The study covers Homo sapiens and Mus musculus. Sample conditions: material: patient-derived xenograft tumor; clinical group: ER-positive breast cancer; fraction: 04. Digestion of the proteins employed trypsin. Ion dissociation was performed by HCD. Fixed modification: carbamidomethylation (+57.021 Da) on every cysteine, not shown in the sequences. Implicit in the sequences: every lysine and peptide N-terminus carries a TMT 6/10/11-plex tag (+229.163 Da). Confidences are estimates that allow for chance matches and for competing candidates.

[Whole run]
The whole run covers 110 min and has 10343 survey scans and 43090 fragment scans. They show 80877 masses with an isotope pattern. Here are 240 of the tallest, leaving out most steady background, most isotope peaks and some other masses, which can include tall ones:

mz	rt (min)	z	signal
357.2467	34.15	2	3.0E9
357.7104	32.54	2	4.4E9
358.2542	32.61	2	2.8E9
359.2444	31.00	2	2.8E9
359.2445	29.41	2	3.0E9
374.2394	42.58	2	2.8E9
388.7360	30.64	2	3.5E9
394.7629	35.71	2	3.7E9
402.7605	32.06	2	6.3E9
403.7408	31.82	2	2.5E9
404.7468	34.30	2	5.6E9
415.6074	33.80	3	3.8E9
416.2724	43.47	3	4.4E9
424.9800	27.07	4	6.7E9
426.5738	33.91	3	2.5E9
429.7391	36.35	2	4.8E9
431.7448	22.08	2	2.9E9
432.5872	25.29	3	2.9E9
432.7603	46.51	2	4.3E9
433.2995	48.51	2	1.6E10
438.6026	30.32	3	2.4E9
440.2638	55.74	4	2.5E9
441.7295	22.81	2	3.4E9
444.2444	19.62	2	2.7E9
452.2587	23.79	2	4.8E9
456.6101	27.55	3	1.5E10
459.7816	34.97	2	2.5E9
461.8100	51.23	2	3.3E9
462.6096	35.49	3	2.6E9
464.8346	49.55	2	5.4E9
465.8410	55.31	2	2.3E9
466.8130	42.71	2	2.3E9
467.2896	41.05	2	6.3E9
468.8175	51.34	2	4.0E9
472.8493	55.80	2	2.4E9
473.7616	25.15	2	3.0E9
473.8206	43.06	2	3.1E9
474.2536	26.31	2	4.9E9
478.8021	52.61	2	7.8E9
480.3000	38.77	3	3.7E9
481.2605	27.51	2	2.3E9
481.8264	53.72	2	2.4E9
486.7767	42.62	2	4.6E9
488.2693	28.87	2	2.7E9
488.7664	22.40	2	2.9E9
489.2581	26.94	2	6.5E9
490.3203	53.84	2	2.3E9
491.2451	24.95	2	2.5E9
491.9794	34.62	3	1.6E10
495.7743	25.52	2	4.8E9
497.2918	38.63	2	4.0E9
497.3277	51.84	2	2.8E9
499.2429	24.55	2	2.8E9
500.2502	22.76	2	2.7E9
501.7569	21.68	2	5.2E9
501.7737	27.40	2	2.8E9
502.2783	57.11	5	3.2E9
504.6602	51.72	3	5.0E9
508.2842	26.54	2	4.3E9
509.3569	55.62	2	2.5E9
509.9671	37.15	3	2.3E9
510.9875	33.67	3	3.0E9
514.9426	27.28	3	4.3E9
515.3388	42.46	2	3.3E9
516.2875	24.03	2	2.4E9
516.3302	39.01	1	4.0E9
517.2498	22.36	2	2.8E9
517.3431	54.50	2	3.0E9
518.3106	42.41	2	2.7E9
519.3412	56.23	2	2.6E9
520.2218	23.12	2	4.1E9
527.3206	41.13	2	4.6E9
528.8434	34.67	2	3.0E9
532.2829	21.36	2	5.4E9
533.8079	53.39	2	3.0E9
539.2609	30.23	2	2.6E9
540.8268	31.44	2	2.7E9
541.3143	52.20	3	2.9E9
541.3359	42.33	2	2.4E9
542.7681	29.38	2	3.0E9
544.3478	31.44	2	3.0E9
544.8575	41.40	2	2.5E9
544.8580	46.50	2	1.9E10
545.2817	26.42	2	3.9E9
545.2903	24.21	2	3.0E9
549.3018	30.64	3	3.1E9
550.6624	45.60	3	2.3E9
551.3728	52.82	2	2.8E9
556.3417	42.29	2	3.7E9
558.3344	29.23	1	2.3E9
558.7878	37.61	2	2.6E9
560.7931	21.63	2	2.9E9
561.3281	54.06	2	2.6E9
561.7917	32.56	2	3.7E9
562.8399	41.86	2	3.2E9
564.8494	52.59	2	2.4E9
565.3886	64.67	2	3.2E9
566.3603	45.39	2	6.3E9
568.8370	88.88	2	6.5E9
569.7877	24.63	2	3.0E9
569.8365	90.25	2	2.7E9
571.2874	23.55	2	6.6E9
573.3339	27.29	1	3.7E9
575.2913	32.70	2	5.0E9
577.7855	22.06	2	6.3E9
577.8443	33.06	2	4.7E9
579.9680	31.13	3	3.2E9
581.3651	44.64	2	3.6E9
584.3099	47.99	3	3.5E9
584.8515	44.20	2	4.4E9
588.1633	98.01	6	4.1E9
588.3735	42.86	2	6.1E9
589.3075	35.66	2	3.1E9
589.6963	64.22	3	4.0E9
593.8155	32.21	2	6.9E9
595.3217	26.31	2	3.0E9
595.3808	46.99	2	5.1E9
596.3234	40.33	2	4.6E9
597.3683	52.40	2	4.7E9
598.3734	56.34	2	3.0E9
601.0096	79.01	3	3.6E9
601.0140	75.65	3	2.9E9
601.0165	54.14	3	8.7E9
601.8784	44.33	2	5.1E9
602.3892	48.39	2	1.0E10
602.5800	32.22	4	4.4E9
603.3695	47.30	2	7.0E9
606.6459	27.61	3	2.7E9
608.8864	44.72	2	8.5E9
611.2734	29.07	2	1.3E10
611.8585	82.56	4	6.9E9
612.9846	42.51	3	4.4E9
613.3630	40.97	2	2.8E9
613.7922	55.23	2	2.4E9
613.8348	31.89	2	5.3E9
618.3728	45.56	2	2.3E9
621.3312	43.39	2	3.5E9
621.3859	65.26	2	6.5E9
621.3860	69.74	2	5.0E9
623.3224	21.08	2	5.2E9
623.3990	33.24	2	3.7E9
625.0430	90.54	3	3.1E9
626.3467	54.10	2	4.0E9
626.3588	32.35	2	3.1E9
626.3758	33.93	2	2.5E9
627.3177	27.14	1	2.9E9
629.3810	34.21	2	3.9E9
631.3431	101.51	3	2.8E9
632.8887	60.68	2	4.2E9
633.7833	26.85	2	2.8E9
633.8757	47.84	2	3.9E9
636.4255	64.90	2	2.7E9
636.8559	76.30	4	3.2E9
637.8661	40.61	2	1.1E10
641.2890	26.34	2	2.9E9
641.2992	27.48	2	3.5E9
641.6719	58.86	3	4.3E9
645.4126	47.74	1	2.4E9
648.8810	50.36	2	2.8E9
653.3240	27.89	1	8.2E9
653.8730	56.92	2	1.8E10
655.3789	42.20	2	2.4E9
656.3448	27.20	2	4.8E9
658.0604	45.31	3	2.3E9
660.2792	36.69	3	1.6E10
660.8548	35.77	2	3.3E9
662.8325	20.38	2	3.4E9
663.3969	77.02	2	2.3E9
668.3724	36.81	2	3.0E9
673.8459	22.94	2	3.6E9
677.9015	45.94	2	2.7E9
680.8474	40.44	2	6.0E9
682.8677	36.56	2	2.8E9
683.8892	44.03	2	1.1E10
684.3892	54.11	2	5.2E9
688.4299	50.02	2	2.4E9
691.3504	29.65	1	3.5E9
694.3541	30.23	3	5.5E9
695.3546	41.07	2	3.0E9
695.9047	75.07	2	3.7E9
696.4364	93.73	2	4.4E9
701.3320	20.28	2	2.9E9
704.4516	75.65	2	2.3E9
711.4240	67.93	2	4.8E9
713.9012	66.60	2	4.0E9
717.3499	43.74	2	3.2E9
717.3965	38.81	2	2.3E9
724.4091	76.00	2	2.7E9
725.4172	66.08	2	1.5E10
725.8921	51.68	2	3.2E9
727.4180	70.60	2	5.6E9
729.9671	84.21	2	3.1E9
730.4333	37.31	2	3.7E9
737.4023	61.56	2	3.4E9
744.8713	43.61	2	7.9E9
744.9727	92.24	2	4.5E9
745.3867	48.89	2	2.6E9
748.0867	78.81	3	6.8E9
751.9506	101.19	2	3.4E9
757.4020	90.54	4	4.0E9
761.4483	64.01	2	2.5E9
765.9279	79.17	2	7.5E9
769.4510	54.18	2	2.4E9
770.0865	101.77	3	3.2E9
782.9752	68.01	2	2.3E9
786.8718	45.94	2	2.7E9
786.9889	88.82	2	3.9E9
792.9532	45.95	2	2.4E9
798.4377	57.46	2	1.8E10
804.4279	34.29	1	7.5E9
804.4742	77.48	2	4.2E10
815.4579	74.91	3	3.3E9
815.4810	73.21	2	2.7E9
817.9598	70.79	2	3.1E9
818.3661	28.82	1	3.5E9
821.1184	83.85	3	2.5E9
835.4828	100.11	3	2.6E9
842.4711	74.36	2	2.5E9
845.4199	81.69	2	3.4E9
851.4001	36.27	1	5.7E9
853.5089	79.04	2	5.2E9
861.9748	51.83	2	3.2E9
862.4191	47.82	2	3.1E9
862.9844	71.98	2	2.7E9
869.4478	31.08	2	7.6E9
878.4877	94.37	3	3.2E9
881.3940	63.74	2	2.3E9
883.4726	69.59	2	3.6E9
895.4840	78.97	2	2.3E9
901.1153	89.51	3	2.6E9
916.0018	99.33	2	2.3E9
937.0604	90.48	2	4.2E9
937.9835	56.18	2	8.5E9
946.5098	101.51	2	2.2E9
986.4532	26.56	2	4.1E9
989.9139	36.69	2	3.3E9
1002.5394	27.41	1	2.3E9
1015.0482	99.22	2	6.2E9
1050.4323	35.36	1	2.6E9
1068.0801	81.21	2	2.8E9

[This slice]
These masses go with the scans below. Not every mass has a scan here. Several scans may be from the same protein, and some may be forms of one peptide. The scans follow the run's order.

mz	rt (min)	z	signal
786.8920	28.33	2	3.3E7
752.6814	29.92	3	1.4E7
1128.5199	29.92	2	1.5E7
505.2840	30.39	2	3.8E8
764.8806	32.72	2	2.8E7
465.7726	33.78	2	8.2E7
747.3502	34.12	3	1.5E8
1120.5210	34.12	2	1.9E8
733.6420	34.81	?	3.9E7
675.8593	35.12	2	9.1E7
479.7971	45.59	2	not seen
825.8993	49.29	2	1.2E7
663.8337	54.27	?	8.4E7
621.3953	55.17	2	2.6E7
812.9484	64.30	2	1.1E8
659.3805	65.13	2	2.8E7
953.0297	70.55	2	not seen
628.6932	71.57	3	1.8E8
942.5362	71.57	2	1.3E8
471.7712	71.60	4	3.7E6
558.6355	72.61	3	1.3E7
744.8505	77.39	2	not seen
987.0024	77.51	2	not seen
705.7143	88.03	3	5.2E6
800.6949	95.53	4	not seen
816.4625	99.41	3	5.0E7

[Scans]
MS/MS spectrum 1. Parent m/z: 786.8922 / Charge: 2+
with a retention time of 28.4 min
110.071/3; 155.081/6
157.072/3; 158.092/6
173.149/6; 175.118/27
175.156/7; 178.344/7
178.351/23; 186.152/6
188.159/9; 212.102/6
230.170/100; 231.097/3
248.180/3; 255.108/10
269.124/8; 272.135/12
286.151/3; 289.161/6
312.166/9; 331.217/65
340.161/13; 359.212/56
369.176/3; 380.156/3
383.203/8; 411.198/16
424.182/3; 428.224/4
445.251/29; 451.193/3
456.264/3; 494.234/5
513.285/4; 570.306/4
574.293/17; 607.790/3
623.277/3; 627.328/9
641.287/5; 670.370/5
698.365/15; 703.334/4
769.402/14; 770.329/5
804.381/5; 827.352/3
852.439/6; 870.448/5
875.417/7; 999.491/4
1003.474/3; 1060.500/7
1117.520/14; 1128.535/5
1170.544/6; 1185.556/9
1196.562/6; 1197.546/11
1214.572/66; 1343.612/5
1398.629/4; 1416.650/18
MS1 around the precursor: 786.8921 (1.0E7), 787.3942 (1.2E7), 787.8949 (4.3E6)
Ion assignments: 175.12: y1 +R; 289.16: y2 +N; 445.25: y4 +GV; 574.29: y5 +E; 703.33: y6 +E; 804.38: y7 +T; 875.42: y8 +A; 1003.47: y10 +GA; 1060.50: y11 +G; 1117.52: y12 +G; 1214.57: y13 +P; 607.79: y13^2; 359.21: b1 +E; 456.26: b2 +P; 513.29: b3 +G; 570.31: b4 +G; 627.33: b5 +G; 698.37: b6 +A; 769.40: b7 +A; 870.45: b8 +T; 999.49: b9 +E; 1128.54: b10 +E; 1185.56: b11 +G; 158.09: y1-NH3; 272.14: y2-NH3; 428.22: y4-NH3; 1196.56: y13-H2O; 1197.55: y13-NH3; 852.44: b8-H2O; 331.22: a1; 670.37: a6; 155.08: internal PG; 212.10: internal PGG; 231.10: internal TE; 269.12: internal PGGG; 340.16: internal PGGGA; 411.20: internal PGGGAA; 230.17: tag ion
Candidates:
1. EPGGGAATEEGVNR, 0.99
From: Serine/threonine-protein kinase greatwall (MASTL, Q96GX5, Homo sapiens)

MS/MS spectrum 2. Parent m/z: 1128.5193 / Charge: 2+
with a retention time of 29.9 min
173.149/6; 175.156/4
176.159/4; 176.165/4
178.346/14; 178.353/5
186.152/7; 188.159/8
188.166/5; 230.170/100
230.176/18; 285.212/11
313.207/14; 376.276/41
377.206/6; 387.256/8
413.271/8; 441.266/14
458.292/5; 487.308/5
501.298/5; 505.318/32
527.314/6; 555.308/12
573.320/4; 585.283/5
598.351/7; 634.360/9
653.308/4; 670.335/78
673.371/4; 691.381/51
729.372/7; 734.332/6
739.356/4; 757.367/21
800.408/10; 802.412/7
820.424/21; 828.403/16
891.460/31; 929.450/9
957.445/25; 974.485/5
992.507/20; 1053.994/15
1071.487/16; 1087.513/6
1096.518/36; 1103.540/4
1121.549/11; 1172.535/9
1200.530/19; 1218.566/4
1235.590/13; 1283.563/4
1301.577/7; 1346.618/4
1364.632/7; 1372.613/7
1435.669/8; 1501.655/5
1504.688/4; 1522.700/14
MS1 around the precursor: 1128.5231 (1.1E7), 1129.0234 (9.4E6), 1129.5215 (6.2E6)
Ion assignments: 376.28: y1 +K; 505.32: y2 +E; 634.36: y3 +E; 691.38: y4 +G; 820.42: y5 +E; 891.46: y6 +A; 992.51: y7 +T; 1121.55: y8 +E; 1235.59: y9 +N; 1364.63: y10 +E; 1435.67: y11 +A; 1522.70: y12 +S; 377.21: b1 +M[+15.9949]; 734.33: b4 +QND; 487.31: y2-H2O; 673.37: y4-H2O; 802.41: y5-H2O; 1103.54: y8-H2O; 1218.57: y9-NH3; 1346.62: y10-H2O; 1504.69: y12-H2O; 441.27: b2-CH4SO; 555.31: b3-CH4SO; 670.34: b4-CH4SO; 757.37: b5-CH4SO; 828.40: b6-CH4SO; 957.45: b7-CH4SO; 1071.49: b8-CH4SO; 1200.53: b9-CH4SO; 1301.58: b10-CH4SO; 1372.61: b11-CH4SO; 1501.66: b12-CH4SO; 1096.52: prec-CH4SO^2; 230.17: tag ion
Candidates:
1. M[+15.9949]QNDSAENETAEGEEK, 0.99
From: Caldesmon 1 (Cald1, E9QA15, Mus musculus)

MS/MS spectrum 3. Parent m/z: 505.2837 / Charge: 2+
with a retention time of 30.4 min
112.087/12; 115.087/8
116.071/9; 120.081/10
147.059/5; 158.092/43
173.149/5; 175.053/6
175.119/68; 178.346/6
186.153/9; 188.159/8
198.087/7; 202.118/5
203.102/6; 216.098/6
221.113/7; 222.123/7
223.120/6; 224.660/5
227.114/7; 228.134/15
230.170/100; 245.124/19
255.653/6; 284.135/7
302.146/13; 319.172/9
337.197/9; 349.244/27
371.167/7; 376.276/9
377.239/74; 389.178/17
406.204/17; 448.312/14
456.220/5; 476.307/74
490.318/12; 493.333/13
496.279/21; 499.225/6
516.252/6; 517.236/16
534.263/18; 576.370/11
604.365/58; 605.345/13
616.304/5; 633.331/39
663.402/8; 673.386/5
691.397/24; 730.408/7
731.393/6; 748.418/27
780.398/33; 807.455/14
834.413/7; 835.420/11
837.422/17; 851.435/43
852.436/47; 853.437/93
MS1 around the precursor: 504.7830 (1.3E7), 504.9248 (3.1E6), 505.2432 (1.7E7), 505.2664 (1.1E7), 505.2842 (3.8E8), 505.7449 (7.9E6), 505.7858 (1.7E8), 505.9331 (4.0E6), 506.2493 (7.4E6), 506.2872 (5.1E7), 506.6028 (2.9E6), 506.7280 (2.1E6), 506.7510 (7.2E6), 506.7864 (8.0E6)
Ion assignments: 175.12: y1 +R; 319.17: y3 +GS; 406.20: y4 +S; 534.26: y5 +Q; 633.33: y6 +V; 377.24: b1 +F; 476.31: b2 +V; 604.37: b3 +Q; 691.40: b4 +S; 748.42: b5 +G; 158.09: y1-NH3; 245.12: y2-NH3; 302.15: y3-NH3; 389.18: y4-NH3; 516.25: y5-H2O; 517.24: y5-NH3; 616.30: y6-NH3; 673.39: b4-H2O; 730.41: b5-H2O; 731.39: b5-NH3; 349.24: a1; 448.31: a2; 576.37: a3; 663.40: a4; 496.28: prec-H2O^2; 198.09: internal QS-H2O; 216.10: internal QS; 228.13: internal VQ; 112.09: imm. R-NH3; 120.08: imm. F; 230.17: tag ion
Candidates:
1. FVQSGSR, 0.99
From: Multifunctional procollagen lysine hydroxylase and glycosyltransferase LH3 (PLOD3, O60568, Homo sapiens)

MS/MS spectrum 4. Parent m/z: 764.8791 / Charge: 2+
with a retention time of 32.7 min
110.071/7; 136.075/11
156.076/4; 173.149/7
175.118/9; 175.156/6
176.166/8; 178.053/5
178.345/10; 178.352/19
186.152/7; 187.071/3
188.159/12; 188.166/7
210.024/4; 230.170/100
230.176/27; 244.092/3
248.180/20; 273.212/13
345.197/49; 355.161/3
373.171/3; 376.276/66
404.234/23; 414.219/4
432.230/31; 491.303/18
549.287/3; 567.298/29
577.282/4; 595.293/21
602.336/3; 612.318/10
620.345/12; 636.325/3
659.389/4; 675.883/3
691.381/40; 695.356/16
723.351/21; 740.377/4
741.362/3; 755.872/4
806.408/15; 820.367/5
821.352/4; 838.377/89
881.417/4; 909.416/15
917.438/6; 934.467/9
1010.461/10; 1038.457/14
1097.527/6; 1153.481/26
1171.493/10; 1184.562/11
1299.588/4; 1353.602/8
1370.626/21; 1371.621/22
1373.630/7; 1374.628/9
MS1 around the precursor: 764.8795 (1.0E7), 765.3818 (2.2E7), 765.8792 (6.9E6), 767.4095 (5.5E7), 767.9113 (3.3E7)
Ion assignments: 376.28: y1 +K; 491.30: y2 +D; 620.35: y3 +E; 691.38: y4 +A; 806.41: y5 +D; 934.47: y6 +Q; 1097.53: y7 +Y; 1184.56: y8 +S; 345.20: b1 +N[+0.9840]; 432.23: b2 +S; 595.29: b3 +Y; 723.35: b4 +Q; 838.38: b5 +D; 909.42: b6 +A; 1038.46: b7 +E; 1153.48: b8 +D; 602.34: y3-H2O; 917.44: y6-NH3; 414.22: b2-H2O; 577.28: b3-H2O; 820.37: b5-H2O; 821.35: b5-NH3; 404.23: a2; 567.30: a3; 695.36: a4; 881.42: a6; 1010.46: a7; 755.87: prec-H2O^2; 187.07: internal DA; 244.09: internal QD; 136.08: imm. Y; 230.17: tag ion
Candidates:
1. N[+0.9840]SYQDAEDK, 0.99
From: Caldesmon 1 (Cald1, E9QA15, Mus musculus)

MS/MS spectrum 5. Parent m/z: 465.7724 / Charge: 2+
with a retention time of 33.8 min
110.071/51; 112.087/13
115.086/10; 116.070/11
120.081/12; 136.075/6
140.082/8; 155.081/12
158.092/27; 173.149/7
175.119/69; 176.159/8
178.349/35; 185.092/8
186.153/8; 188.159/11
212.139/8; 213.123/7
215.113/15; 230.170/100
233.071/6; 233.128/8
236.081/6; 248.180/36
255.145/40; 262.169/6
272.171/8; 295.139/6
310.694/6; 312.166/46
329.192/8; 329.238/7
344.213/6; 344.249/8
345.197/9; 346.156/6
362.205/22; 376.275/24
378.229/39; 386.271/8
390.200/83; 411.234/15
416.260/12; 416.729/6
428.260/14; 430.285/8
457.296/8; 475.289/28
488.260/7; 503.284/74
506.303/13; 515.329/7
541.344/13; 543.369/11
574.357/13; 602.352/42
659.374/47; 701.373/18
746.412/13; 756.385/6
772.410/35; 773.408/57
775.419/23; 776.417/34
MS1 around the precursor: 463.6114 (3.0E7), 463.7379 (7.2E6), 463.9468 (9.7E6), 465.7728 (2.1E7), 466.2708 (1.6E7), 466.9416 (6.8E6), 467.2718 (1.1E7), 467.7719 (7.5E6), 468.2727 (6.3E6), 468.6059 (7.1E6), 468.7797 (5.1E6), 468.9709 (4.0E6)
Ion assignments: 175.12: y1 +R; 272.17: y2 +P; 329.19: y3 +G; 428.26: y4 +V; 503.28: b3 +MAA; 602.35: b4 +V; 659.37: b5 +G; 158.09: y1-NH3; 255.15: y2-NH3; 312.17: y3-NH3; 411.23: y4-NH3; 475.29: a3; 574.36: a4; 112.09: imm. R-NH3; 230.17: tag ion
Candidates:
1. MAAVGPR, 0.75
From: E3 ubiquitin-protein ligase TRIM7 (TRIM7, Q9C029, Homo sapiens), if the peptide is right

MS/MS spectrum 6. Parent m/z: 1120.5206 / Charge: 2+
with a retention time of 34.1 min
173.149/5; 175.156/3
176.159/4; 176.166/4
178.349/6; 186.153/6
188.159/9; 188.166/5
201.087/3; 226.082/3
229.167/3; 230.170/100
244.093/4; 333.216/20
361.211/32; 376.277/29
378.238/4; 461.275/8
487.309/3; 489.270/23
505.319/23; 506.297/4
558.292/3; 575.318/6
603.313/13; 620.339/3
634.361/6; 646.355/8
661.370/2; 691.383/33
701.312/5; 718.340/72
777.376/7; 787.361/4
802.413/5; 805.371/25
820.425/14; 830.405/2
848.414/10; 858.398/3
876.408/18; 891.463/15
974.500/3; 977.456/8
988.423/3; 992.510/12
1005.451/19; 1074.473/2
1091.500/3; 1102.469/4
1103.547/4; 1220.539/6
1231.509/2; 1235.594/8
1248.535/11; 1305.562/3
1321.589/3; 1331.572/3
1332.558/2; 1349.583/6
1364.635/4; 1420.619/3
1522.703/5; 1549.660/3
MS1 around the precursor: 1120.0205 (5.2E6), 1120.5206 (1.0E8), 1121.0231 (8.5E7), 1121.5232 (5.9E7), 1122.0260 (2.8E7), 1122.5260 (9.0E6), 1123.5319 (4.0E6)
Relative to scan 2, the neutral mass is about 16.00 Da lighter. The peaks in common include that scan's y3, y4, y5, y6, y7, y9, y10 and y12. Shifted by that mass: that scan's b1 to 361.21, b4 to 718.34.
Ion assignments: 376.28: y1 +K; 505.32: y2 +E; 634.36: y3 +E; 691.38: y4 +G; 820.43: y5 +E; 891.46: y6 +A; 992.51: y7 +T; 1235.59: y9 +NE; 1364.64: y10 +E; 1522.70: y12 +SA; 361.21: b1 +M; 489.27: b2 +Q; 603.31: b3 +N; 718.34: b4 +D; 805.37: b5 +S; 876.41: b6 +A; 1005.45: b7 +E; 1248.54: b9 +NE; 1349.58: b10 +T; 1420.62: b11 +A; 1549.66: b12 +E; 487.31: y2-H2O; 802.41: y5-H2O; 974.50: y7-H2O; 1103.55: y8-H2O; 701.31: b4-NH3; 787.36: b5-H2O; 858.40: b6-H2O; 988.42: b7-NH3; 1102.47: b8-NH3; 1231.51: b9-NH3; 1331.57: b10-H2O; 1332.56: b10-NH3; 333.22: a1; 461.28: a2; 575.32: a3; 777.38: a5; 848.41: a6; 977.46: a7; 1220.54: a9; 1321.59: a10; 201.09: internal AE; 226.08: internal EN-H2O; 244.09: internal EN; 230.17: tag ion
Candidates:
1. MQNDSAENETAEGEEK, 0.99
From: Caldesmon 1 (Cald1, E9QA15, Mus musculus)

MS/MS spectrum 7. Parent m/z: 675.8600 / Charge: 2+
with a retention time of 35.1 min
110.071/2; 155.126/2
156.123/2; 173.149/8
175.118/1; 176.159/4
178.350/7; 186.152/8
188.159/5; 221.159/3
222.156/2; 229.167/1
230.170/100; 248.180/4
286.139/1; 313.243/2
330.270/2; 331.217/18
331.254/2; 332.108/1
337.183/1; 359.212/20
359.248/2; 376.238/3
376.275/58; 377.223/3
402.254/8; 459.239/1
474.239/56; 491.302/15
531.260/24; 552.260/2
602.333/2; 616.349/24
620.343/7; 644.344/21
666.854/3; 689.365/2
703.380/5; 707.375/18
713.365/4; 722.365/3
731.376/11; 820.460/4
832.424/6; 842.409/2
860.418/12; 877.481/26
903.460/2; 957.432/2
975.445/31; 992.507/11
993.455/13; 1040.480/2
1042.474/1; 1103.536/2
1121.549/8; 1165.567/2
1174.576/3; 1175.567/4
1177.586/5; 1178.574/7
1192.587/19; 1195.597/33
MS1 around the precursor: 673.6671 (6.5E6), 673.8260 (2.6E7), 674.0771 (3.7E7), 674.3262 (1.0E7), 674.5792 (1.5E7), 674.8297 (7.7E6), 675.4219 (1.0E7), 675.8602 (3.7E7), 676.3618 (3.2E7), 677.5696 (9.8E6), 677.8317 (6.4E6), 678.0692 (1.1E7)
Ion assignments: 376.28: y1 +K; 491.30: y2 +D; 620.34: y3 +E; 707.38: y4 +S; 820.46: y5 +L; 877.48: y6 +G; 992.51: y7 +D; 359.21: b1 +E; 474.24: b2 +D; 531.26: b3 +G; 644.34: b4 +L; 731.38: b5 +S; 860.42: b6 +E; 975.45: b7 +D; 359.25: y1-NH3; 602.33: y3-H2O; 689.37: y4-H2O; 713.37: b5-H2O; 842.41: b6-H2O; 957.43: b7-H2O; 331.22: a1; 616.35: a4; 703.38: a5; 832.42: a6; 666.85: prec-H2O^2; 286.14: internal DGL; 332.11: internal SED; 230.17: tag ion
Candidates:
1. EDGLSEDK, 0.99
From: Caldesmon 1 (Cald1, E9QA15, Mus musculus)

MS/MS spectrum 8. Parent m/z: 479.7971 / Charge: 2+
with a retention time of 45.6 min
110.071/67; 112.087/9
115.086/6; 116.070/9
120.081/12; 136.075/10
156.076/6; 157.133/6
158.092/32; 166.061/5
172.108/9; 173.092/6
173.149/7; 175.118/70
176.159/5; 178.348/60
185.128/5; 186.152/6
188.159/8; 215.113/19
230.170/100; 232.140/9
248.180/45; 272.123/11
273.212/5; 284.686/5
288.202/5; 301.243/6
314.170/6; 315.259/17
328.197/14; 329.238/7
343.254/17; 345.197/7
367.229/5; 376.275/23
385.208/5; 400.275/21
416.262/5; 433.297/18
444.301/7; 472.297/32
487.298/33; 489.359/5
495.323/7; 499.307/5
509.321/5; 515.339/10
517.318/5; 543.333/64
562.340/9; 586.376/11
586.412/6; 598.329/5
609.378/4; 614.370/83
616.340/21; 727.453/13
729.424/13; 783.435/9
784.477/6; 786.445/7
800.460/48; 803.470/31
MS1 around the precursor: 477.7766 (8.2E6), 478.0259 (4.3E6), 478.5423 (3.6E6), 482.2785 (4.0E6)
Ion assignments: 175.12: y1 +R; 232.14: y2 +G; 416.26: y4 +AL; 487.30: y5 +A; 616.34: y6 +E; 343.25: b1 +L; 472.30: b2 +E; 543.33: b3 +A; 614.37: b4 +A; 727.45: b5 +L; 784.48: b6 +G; 158.09: y1-NH3; 215.11: y2-NH3; 328.20: y3-NH3; 598.33: y6-H2O; 315.26: a1; 444.30: a2; 515.34: a3; 586.38: a4; 157.13: internal AL-CO; 185.13: internal AL; 272.12: internal EAA; 385.21: internal EAAL; 112.09: imm. R-NH3; 230.17: tag ion
Candidates:
1. LEAALGR, 0.99
From: Neurobeachin-like protein 2 (NBEAL2, Q6ZNJ1, Homo sapiens)

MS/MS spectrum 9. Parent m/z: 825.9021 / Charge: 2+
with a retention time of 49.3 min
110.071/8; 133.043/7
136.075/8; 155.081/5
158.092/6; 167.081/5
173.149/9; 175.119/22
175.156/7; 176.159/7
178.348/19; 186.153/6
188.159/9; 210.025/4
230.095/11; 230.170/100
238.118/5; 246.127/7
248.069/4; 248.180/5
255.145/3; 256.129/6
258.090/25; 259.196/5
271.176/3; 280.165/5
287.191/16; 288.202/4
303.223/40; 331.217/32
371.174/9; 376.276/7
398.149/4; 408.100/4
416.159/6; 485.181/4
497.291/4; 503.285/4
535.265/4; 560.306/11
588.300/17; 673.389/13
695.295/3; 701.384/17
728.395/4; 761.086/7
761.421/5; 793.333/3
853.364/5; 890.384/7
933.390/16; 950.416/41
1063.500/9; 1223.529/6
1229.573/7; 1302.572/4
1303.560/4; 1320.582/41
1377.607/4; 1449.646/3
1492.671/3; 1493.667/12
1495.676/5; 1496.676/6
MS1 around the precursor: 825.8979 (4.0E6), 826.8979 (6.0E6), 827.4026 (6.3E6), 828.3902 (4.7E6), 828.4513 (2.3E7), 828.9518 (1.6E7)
Ion assignments: 175.12: y1 +R; 288.20: y2 +L; 535.27: y4 +SC; 695.30: y5 +C; 853.36: y7 +GT; 950.42: y8 +P; 1063.50: y9 +L; 1223.53: y10 +C; 1320.58: y11 +P; 331.22: b1 +T; 588.30: b3 +PC; 701.38: b4 +L; 158.09: y1-NH3; 271.18: y2-NH3; 933.39: y8-NH3; 1302.57: y11-H2O; 1303.56: y11-NH3; 303.22: a1; 560.31: a3; 673.39: a4; 155.08: internal PG; 230.10: internal PC-CO; 238.12: internal PGT-H2O; 248.07: internal CS; 256.13: internal PGT; 258.09: internal PC; 371.17: internal PCL; 408.10: internal CSC; 416.16: internal PGTC; 133.04: imm. C(cam); 230.17: tag ion
Candidates:
1. TPCLPGTCSCLR, 0.99
From: Histone-lysine N-methyltransferase SETMAR (SETMAR, Q53H47, Homo sapiens)

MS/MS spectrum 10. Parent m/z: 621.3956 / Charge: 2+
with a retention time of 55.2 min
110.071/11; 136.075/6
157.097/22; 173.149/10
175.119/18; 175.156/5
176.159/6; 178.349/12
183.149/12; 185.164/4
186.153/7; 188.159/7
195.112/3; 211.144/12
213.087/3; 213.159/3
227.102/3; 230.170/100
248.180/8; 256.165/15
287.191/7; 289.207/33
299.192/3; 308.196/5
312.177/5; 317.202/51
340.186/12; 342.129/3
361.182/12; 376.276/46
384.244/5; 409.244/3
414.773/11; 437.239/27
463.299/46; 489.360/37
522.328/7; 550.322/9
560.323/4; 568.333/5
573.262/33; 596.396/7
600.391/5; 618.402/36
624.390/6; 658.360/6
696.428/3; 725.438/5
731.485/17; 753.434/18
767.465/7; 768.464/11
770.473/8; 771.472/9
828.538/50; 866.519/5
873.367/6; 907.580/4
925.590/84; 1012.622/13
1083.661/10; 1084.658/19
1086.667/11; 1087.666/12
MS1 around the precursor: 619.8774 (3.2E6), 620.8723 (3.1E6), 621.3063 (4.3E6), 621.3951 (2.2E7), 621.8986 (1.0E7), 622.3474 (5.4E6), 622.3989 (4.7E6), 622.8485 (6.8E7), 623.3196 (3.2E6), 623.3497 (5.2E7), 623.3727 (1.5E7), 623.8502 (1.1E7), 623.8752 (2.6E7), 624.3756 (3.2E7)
Ion assignments: 376.28: y1 +K; 489.36: y2 +I; 618.40: y3 +E; 731.49: y4 +L; 828.54: y5 +P; 414.77: y5^2; 925.59: y6 +P; 463.30: y6^2; 317.20: b1 +S; 624.39: b4 +PPL; 753.43: b5 +E; 866.52: b6 +I; 600.39: y3-H2O; 907.58: y6-H2O; 289.21: a1; 596.40: a4; 725.44: a5; 183.15: internal PL-CO; 195.11: internal PP; 211.14: internal PL; 308.20: internal PPL; 340.19: internal PLE; 437.24: internal PPLE; 550.32: internal PPLEI; 230.17: tag ion
Candidates:
1. SPPLEIK, 0.99
From: Sphingomyelin synthase-related protein 1 (SAMD8, Q96LT4, Homo sapiens)

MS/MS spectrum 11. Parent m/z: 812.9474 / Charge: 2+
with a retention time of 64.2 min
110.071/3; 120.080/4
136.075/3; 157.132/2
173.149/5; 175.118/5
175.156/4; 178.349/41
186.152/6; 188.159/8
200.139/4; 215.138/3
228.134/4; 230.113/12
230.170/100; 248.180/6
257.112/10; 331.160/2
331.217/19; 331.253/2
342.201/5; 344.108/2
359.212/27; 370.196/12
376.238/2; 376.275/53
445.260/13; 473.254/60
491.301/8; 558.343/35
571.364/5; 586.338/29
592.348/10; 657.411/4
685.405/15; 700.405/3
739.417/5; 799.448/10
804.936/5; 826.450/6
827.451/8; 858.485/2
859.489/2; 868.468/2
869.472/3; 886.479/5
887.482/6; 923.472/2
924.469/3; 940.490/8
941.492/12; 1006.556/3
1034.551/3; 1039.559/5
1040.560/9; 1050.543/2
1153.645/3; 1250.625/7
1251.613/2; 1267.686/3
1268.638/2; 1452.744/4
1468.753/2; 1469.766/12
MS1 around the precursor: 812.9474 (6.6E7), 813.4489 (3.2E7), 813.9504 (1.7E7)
Ion assignments: 376.28: y1 +K; 491.30: y2 +D; 592.35: y3 +T; 739.42: y4 +F; 826.45: y5 +S; 940.49: y6 +N; 1039.56: y7 +V; 359.21: b1 +E; 473.25: b2 +N; 586.34: b3 +I; 685.41: b4 +V; 799.45: b5 +N; 886.48: b6 +S; 923.47: y6-NH3; 868.47: b6-H2O; 331.22: a1; 445.26: a2; 558.34: a3; 657.41: a4; 858.49: a6; 200.14: internal NI-CO; 228.13: internal NI; 120.08: imm. F; 230.17: tag ion; 859.49: a6 iso1
Candidates:
1. ENIVNSFTDK, 0.99
From: Serine/threonine-protein kinase greatwall (MASTL, Q96GX5, Homo sapiens)

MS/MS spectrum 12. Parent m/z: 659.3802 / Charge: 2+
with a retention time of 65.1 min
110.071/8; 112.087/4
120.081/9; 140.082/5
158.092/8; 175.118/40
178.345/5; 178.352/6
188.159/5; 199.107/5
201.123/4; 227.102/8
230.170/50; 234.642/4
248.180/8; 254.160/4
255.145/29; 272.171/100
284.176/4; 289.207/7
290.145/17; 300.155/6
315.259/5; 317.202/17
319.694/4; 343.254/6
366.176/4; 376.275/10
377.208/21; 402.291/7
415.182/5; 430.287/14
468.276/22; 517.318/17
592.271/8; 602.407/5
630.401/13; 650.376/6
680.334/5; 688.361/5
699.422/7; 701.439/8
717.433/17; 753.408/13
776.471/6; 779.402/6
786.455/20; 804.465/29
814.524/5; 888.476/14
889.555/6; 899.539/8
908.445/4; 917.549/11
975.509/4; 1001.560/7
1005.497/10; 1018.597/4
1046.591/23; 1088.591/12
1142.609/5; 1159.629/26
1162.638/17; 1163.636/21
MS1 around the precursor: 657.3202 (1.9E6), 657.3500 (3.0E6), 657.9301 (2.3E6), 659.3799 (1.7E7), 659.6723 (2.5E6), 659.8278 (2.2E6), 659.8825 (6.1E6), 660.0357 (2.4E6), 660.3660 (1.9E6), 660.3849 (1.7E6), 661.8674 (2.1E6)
Ion assignments: 175.12: y1 +R; 272.17: y2 +P; 688.36: y6; 888.48: y8 +SL; 1001.56: y9 +I; 317.20: b1 +S; 430.29: b2 +I; 517.32: b3 +S; 630.40: b4 +L; 717.43: b5 +S; 804.47: b6 +S; 917.55: b7 +L; 1046.59: b8 +E; 158.09: y1-NH3; 254.16: y2-H2O; 255.15: y2-NH3; 699.42: b5-H2O; 786.46: b6-H2O; 899.54: b7-H2O; 289.21: a1; 402.29: a2; 602.41: a4; 776.47: a6; 889.56: a7; 1018.60: a8; 650.38: prec-H2O^2; 199.11: internal EP-CO; 201.12: internal IS; 227.10: internal EP; 112.09: imm. R-NH3; 230.17: tag ion
Candidates:
1. SISLSSLEPR, 0.99
From: Neurobeachin-like protein 2 (NBEAL2, Q6ZNJ1, Homo sapiens)

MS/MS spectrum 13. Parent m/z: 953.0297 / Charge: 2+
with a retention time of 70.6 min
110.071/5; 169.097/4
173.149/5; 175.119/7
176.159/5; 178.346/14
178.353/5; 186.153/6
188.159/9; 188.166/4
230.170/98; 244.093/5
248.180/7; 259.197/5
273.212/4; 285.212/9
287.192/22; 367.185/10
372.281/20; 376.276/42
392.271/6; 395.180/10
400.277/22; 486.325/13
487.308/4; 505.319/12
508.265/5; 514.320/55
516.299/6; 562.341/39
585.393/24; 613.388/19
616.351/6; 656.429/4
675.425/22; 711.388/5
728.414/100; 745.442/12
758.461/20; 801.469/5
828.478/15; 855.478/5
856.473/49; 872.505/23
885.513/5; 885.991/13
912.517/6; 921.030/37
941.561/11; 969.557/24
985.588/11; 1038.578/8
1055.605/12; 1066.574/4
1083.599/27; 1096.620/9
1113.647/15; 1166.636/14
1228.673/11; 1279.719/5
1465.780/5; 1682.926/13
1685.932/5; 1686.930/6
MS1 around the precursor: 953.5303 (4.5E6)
Ion assignments: 376.28: y1 +K; 505.32: y2 +E; 562.34: y3 +G; 675.43: y4 +L; 287.19: b1 +G; 400.28: b2 +L; 514.32: b3 +N; 613.39: b4 +V; 728.41: b5 +D; 856.47: b6 +Q; 969.56: b7 +L; 1083.60: b8 +N; 487.31: y2-H2O; 758.46: y5-CH4SO; 872.51: y6-CH4SO; 985.59: y7-CH4SO; 1113.65: y8-CH4SO; 1228.67: y9-CH4SO; 711.39: b5-NH3; 1066.57: b8-NH3; 1166.64: b9-CH4SO; 1279.72: b10-CH4SO; 1465.78: b12-CH4SO; 259.20: a1; 372.28: a2; 486.33: a3; 585.39: a4; 828.48: a6; 941.56: a7; 1055.61: a8; 921.03: prec-CH4SO^2; 244.09: internal DQ; 230.17: tag ion
Candidates:
1. GLNVDQLNM[+15.9949]LGEK, 0.99
From: Signal transducer and activator of transcription 1-alpha/beta (STAT1, P42224, Homo sapiens)

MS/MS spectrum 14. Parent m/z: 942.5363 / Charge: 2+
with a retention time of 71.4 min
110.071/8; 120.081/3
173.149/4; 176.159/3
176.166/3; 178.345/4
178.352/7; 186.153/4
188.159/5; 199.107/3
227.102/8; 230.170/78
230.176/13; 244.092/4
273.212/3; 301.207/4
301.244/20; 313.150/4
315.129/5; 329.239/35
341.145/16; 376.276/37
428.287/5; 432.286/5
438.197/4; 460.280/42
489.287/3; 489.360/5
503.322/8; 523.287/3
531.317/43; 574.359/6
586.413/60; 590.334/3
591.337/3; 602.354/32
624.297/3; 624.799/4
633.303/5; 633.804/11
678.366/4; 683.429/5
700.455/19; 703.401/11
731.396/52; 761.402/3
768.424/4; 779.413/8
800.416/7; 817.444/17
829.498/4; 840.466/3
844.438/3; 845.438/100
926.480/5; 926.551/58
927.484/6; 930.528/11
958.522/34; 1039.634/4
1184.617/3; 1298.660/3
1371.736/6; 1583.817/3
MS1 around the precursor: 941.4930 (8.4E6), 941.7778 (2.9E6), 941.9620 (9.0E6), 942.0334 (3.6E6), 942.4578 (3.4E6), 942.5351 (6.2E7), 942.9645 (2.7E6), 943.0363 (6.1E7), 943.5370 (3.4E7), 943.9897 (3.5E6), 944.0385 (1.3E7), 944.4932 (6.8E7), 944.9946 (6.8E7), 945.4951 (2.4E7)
Ion assignments: 376.28: y1 +K; 489.36: y2 +L; 586.41: y3 +P; 700.46: y4 +N; 829.50: y5 +E; 926.55: y6 +P; 1039.63: y7 +I; 329.24: b1 +V; 460.28: b2 +M; 531.32: b3 +A; 602.35: b4 +A; 731.40: b5 +E; 845.44: b6 +N; 958.52: b7 +I; 1184.62: b9 +PE; 1298.66: b10 +N; 683.43: y4-NH3; 301.24: a1; 432.29: a2; 503.32: a3; 574.36: a4; 703.40: a5; 817.44: a6; 930.53: a7; 199.11: internal PE-CO; 227.10: internal PE; 244.09: internal EN; 315.13: internal AEN; 341.15: internal PEN; 438.20: internal PENP; 230.17: tag ion
Candidates:
1. VMAAENIPENPLK, 0.99
From: Signal transducer and activator of transcription 1-alpha/beta (STAT1, P42224, Homo sapiens)

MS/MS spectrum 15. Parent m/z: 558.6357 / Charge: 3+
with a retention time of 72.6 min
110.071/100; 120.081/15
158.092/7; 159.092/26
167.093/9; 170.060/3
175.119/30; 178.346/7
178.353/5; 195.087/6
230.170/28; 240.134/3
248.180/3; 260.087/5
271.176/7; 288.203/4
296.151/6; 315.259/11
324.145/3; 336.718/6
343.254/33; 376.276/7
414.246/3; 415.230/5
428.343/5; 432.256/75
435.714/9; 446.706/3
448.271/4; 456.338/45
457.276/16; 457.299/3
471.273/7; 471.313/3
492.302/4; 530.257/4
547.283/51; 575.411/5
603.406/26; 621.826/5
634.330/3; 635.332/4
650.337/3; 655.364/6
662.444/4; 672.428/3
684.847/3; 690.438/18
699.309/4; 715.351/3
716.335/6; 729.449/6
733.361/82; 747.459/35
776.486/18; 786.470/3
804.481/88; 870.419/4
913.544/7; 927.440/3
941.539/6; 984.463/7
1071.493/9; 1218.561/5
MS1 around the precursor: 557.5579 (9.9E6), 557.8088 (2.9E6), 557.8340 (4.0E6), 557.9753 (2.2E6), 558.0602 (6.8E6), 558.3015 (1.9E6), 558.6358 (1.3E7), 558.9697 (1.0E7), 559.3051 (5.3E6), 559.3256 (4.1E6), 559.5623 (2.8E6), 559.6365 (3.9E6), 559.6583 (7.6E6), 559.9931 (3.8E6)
Ion assignments: 175.12: y1 +R; 288.20: y2 +L; 432.26: y4 +GS; 547.28: y5 +D; 733.36: y6 +W; 870.42: y7 +H; 435.71: y7^2; 927.44: y8 +G; 984.46: y9 +G; 1071.49: y10 +S; 1218.56: y11 +F; 343.25: b1 +L; 456.34: b2 +L; 603.41: b3 +F; 690.44: b4 +S; 747.46: b5 +G; 804.48: b6 +G; 941.54: b7 +H; 471.27: b7^2; 621.83: b9^2 +WD; 650.34: b10^2 +G; 158.09: y1-NH3; 271.18: y2-NH3; 414.25: y4-H2O; 415.23: y4-NH3; 530.26: y5-NH3; 715.35: y6-H2O; 716.34: y6-NH3; 672.43: b4-H2O; 729.45: b5-H2O; 786.47: b6-H2O; 684.85: b11-H2O^2; 315.26: a1; 428.34: a2; 575.41: a3; 662.44: a4; 776.49: a6; 913.54: a7; 167.09: internal GH-CO; 195.09: internal GH; 260.09: internal DGS; 296.15: internal HW-CO; 324.15: internal HW; 110.07: imm. H; 120.08: imm. F; 159.09: imm. W; 230.17: tag ion
Candidates:
1. LLFSGGHWDGSLR, 0.99
From: Neurobeachin-like protein 2 (NBEAL2, Q6ZNJ1, Homo sapiens)

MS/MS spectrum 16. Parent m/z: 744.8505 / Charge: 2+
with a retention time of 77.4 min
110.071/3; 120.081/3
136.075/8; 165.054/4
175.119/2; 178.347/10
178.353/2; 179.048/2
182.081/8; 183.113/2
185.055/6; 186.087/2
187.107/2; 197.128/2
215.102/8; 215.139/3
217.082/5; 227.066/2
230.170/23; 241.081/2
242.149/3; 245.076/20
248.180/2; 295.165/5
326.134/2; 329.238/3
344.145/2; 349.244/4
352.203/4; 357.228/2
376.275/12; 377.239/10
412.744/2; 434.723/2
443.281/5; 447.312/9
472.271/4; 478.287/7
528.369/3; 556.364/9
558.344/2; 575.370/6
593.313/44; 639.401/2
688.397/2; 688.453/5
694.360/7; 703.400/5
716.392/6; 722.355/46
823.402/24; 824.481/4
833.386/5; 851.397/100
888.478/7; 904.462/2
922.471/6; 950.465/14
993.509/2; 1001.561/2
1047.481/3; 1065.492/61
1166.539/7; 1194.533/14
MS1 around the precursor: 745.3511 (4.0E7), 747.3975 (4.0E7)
Ion assignments: 182.08: y1 +Y; 295.17: y2 +L; 377.24: b1 +F; 478.29: b2 +T; 593.31: b3 +D; 722.36: b4 +E; 851.40: b5 +E; 950.47: b6 +V; 1065.49: b7 +D; 1194.53: b8 +E; 833.39: b5-H2O; 1047.48: b7-H2O; 349.24: a1; 694.36: a4; 823.40: a5; 922.47: a6; 1166.54: a8; 187.11: internal VD-CO; 215.10: internal VD; 217.08: internal TD; 227.07: internal DE-H2O; 245.08: internal DE; 326.13: internal EVD-H2O; 344.15: internal EVD; 120.08: imm. F; 136.08: imm. Y; 230.17: tag ion
Candidates:
1. FTDEEVDELY, 0.99
From: Myosin regulatory light chain 12A (MYL12A, P19105, Homo sapiens) (or a close relative)

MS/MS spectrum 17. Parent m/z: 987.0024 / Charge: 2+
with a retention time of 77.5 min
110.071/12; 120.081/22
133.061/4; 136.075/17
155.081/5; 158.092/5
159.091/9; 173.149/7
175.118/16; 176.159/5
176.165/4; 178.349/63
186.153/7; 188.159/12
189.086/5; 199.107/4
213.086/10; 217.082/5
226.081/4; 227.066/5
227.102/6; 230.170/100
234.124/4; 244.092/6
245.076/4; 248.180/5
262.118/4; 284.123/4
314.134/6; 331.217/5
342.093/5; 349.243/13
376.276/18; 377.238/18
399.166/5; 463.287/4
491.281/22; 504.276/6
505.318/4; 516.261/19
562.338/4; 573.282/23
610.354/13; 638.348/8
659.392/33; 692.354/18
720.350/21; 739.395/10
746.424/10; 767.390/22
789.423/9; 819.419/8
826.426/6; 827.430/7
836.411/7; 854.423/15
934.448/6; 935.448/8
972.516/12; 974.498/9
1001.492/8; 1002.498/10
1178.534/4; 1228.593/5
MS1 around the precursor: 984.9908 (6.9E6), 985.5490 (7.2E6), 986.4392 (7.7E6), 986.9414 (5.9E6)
Ion assignments: 376.28: y1 +K; 505.32: y2 +E; 562.34: y3 +G; 659.39: y4 +P; 746.42: y5 +S; 972.52: y7 +PE; 377.24: b1 +F; 491.28: b2 +N; 638.35: b3 +F; 767.39: b4 +E; 854.42: b5 +S; 1001.49: b6 +F; 836.41: b5-H2O; 349.24: a1; 463.29: a2; 610.35: a3; 739.40: a4; 826.43: a5; 284.12: internal PGE; 314.13: internal PES; 120.08: imm. F; 230.17: tag ion; 827.43: a5 iso1
Candidates:
1. FNFESFPESPGEK, 0.99
From: Trafficking protein particle complex subunit 9 (TRAPPC9, Q96Q05, Homo sapiens)
Looks chimeric with: NGDGFVDQDEYIADM[+15.9949]FSHEENGPEPDWVLSER (4+, m/z 986.44): 175.12: y1; 504.28: y4; 516.26: b3; 573.28: b4; 720.35: b5; 789.42: y6; 819.42: b6; 934.45: b7

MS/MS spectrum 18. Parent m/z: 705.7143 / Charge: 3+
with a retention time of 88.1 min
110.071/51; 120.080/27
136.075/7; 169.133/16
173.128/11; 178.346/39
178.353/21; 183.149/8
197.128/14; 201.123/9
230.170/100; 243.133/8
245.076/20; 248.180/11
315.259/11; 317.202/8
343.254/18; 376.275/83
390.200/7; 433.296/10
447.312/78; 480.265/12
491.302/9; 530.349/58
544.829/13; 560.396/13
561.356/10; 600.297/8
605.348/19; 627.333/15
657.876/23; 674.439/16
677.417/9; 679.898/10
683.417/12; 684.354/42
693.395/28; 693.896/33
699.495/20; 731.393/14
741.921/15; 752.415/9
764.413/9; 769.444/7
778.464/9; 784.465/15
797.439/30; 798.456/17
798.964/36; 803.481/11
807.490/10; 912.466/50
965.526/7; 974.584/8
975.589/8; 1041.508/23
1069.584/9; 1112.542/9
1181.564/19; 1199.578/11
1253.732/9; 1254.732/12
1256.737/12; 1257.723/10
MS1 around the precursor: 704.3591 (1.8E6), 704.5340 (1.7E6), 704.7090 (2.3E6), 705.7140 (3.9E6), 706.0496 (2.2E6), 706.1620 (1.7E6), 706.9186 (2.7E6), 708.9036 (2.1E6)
Ion assignments: 376.28: y1 +K; 447.31: y2 +A; 560.40: y3 +I; 674.44: y4 +N; 803.48: y5 +E; 317.20: b1 +S; 480.27: b2 +Y; 627.33: b3 +F; 684.35: b4 +G; 797.44: b5 +L; 912.47: b6 +D; 1041.51: b7 +E; 1112.54: b8 +A; 1199.58: b9 +S; 1181.56: b9-H2O; 769.44: a5; 120.08: imm. F; 136.08: imm. Y; 230.17: tag ion
Candidates:
1. SYFGLDEASLENIAK, 0.99
From: Predicted gene 12185 (Gm12185, Q5NCB2, Mus musculus)
Looks chimeric with: LFDFVNAK (2+, m/z 706.42): 561.36: y3; 605.35: b3; 752.42: b4; 807.49: y5; 965.53: b6; 1069.58: y7

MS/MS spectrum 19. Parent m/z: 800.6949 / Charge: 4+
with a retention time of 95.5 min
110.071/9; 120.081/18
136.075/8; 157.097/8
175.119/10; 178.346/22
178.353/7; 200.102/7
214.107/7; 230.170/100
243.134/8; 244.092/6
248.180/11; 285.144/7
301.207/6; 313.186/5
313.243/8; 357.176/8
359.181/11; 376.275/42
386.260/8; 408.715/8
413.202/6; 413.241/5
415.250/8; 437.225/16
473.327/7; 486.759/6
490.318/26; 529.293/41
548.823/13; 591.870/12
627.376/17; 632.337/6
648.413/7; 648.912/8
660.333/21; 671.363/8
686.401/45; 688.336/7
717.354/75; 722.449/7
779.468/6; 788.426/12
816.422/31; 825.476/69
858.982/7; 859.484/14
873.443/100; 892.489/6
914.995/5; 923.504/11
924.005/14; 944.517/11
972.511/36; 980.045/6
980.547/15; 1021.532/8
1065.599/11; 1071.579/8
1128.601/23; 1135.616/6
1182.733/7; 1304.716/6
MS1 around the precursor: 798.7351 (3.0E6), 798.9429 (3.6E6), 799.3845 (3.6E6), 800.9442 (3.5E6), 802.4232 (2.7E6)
Ion assignments: 376.28: y1 +K; 490.32: y2 +N; 627.38: y3 +H; 825.48: y5 +PT; 413.24: y5^2; 1182.73: y6 +K; 591.87: y6^2; 648.41: y7^2 +L; 858.98: y10^2 +CNF; 923.50: y11^2 +E; 980.05: y12^2 +I; 301.21: b1 +A; 415.25: b2 +N; 529.29: b3 +N; 660.33: b4 +M; 717.35: b5 +G; 816.42: b6 +V; 873.44: b7 +G; 972.51: b8 +V; 1071.58: b9 +V; 1128.60: b10 +G; 915.00: y11-NH3^2; 632.34: a4; 788.43: a6; 944.52: a8; 157.10: internal GV; 243.13: internal IE; 313.19: internal GVGV; 110.07: imm. H; 120.08: imm. F; 230.17: tag ion; 648.91: y7^2 iso1; 859.48: y10^2 iso1; 924.01: y11^2 iso1
Candidates:
1. ANNMGVGVVGIIECNFLKPTHNK, 0.99
From: MORC family CW-type zinc finger protein 3 (MORC3, Q14149, Homo sapiens)

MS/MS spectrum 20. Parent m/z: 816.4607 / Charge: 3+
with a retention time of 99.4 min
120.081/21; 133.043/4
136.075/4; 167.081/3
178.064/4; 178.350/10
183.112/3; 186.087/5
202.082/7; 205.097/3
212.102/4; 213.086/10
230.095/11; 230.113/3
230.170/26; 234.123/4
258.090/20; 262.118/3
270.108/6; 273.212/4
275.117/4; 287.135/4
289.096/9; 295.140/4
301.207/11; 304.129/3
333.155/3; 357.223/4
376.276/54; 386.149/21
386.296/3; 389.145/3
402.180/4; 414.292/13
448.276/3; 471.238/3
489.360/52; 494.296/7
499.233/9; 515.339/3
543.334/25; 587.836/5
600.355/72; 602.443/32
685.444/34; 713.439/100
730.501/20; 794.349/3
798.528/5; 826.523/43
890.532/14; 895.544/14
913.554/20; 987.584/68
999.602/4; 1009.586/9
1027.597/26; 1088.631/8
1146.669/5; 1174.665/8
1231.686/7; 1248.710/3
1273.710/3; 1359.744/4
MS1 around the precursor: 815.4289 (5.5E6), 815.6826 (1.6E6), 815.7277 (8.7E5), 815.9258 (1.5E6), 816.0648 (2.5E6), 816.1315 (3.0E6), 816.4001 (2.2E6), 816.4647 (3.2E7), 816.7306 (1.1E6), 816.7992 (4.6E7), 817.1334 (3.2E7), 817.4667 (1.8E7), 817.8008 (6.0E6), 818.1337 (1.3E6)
Ion assignments: 376.28: y1 +K; 489.36: y2 +L; 602.44: y3 +L; 730.50: y4 +Q; 890.53: y5 +C; 987.58: y6 +P; 494.30: y6^2; 1088.63: y7 +T; 1273.71: y9 +GQ; 301.21: b1 +A; 414.29: b2 +L; 543.33: b3 +E; 600.36: b4 +G; 713.44: b5 +I; 826.52: b6 +I; 913.55: b7 +S; 1027.60: b8 +N; 1174.67: b9 +F; 1231.69: b10 +G; 1359.74: b11 +Q; 895.54: b7-H2O; 1009.59: b8-H2O; 273.21: a1; 386.30: a2; 515.34: a3; 685.44: a5; 798.53: a6; 999.60: a8; 1146.67: a9; 186.09: internal GQ; 202.08: internal SN; 205.10: internal FG; 212.10: internal QT-H2O; 230.10: internal PC-CO; 230.11: internal QT; 234.12: internal NF-CO; 258.09: internal PC; 262.12: internal NF; 287.14: internal GQT; 289.10: internal CQ; 333.16: internal FGQ; 386.15: internal PCQ; 402.18: internal CQL; 499.23: internal PCQL; 120.08: imm. F; 133.04: imm. C(cam); 230.17: tag ion
Candidates:
1. ALEGIISNFGQTPCQLLK, 0.99
From: Neurobeachin-like protein 2 (NBEAL2, Q6ZNJ1, Homo sapiens)

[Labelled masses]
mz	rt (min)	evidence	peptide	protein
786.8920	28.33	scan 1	EPGGGAATEEGVNR	MASTL
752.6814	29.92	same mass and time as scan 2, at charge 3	M[+15.9949]QNDSAENETAEGEEK	Cald1
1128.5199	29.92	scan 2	M[+15.9949]QNDSAENETAEGEEK	Cald1
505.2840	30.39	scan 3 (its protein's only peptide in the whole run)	FVQSGSR	PLOD3 (rests on one peptide)
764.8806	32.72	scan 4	N[+0.9840]SYQDAEDK	Cald1
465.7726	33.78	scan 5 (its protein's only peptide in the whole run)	MAAVGPR (uncertain)	TRIM7, if the peptide is right (rests on one peptide)
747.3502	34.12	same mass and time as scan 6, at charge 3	MQNDSAENETAEGEEK	Cald1
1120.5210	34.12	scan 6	MQNDSAENETAEGEEK	Cald1
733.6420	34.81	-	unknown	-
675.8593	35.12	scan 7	EDGLSEDK	Cald1
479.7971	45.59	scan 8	LEAALGR	NBEAL2
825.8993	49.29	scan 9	TPCLPGTCSCLR	SETMAR
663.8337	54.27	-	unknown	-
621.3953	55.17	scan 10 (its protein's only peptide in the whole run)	SPPLEIK	SAMD8 (rests on one peptide)
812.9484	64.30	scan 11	ENIVNSFTDK	MASTL
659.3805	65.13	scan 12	SISLSSLEPR	NBEAL2
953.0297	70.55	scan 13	GLNVDQLNM[+15.9949]LGEK	STAT1
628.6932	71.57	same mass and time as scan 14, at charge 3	VMAAENIPENPLK	STAT1
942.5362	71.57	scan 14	VMAAENIPENPLK	STAT1
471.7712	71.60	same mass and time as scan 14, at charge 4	VMAAENIPENPLK	STAT1
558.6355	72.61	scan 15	LLFSGGHWDGSLR	NBEAL2
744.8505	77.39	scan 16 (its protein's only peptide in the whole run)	FTDEEVDELY	MYL12A (or a close relative) (rests on one peptide)
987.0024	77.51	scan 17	FNFESFPESPGEK	TRAPPC9
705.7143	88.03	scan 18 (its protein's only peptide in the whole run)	SYFGLDEASLENIAK	Predicted gene 12185 (Q5NCB2) (rests on one peptide)
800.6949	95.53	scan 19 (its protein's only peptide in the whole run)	ANNMGVGVVGIIECNFLKPTHNK	MORC3 (rests on one peptide)
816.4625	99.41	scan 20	ALEGIISNFGQTPCQLLK	NBEAL2

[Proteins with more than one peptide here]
- Scans 1 and 11: 2 peptides of Serine/threonine-protein kinase greatwall (MASTL, Q96GX5, Homo sapiens). These scans cover residues 10-23 and 507-516 of its 879 residues.
- Scans 2, 4, 6 and 7: 3 peptides of Caldesmon 1 (Cald1, E9QA15, Mus musculus). These scans cover residues 137-152, 175-183 and 600-607 of its 768 residues.
- Scans 8, 12, 15 and 20: 4 peptides of Neurobeachin-like protein 2 (NBEAL2, Q6ZNJ1, Homo sapiens). These scans cover residues 37-46, 1625-1631, 2322-2339 and 2473-2485 of its 2754 residues.
- Scans 13 and 14: 2 peptides of Signal transducer and activator of transcription 1-alpha/beta (STAT1, P42224, Homo sapiens). These scans cover residues 513-525 and 653-665 of its 750 residues.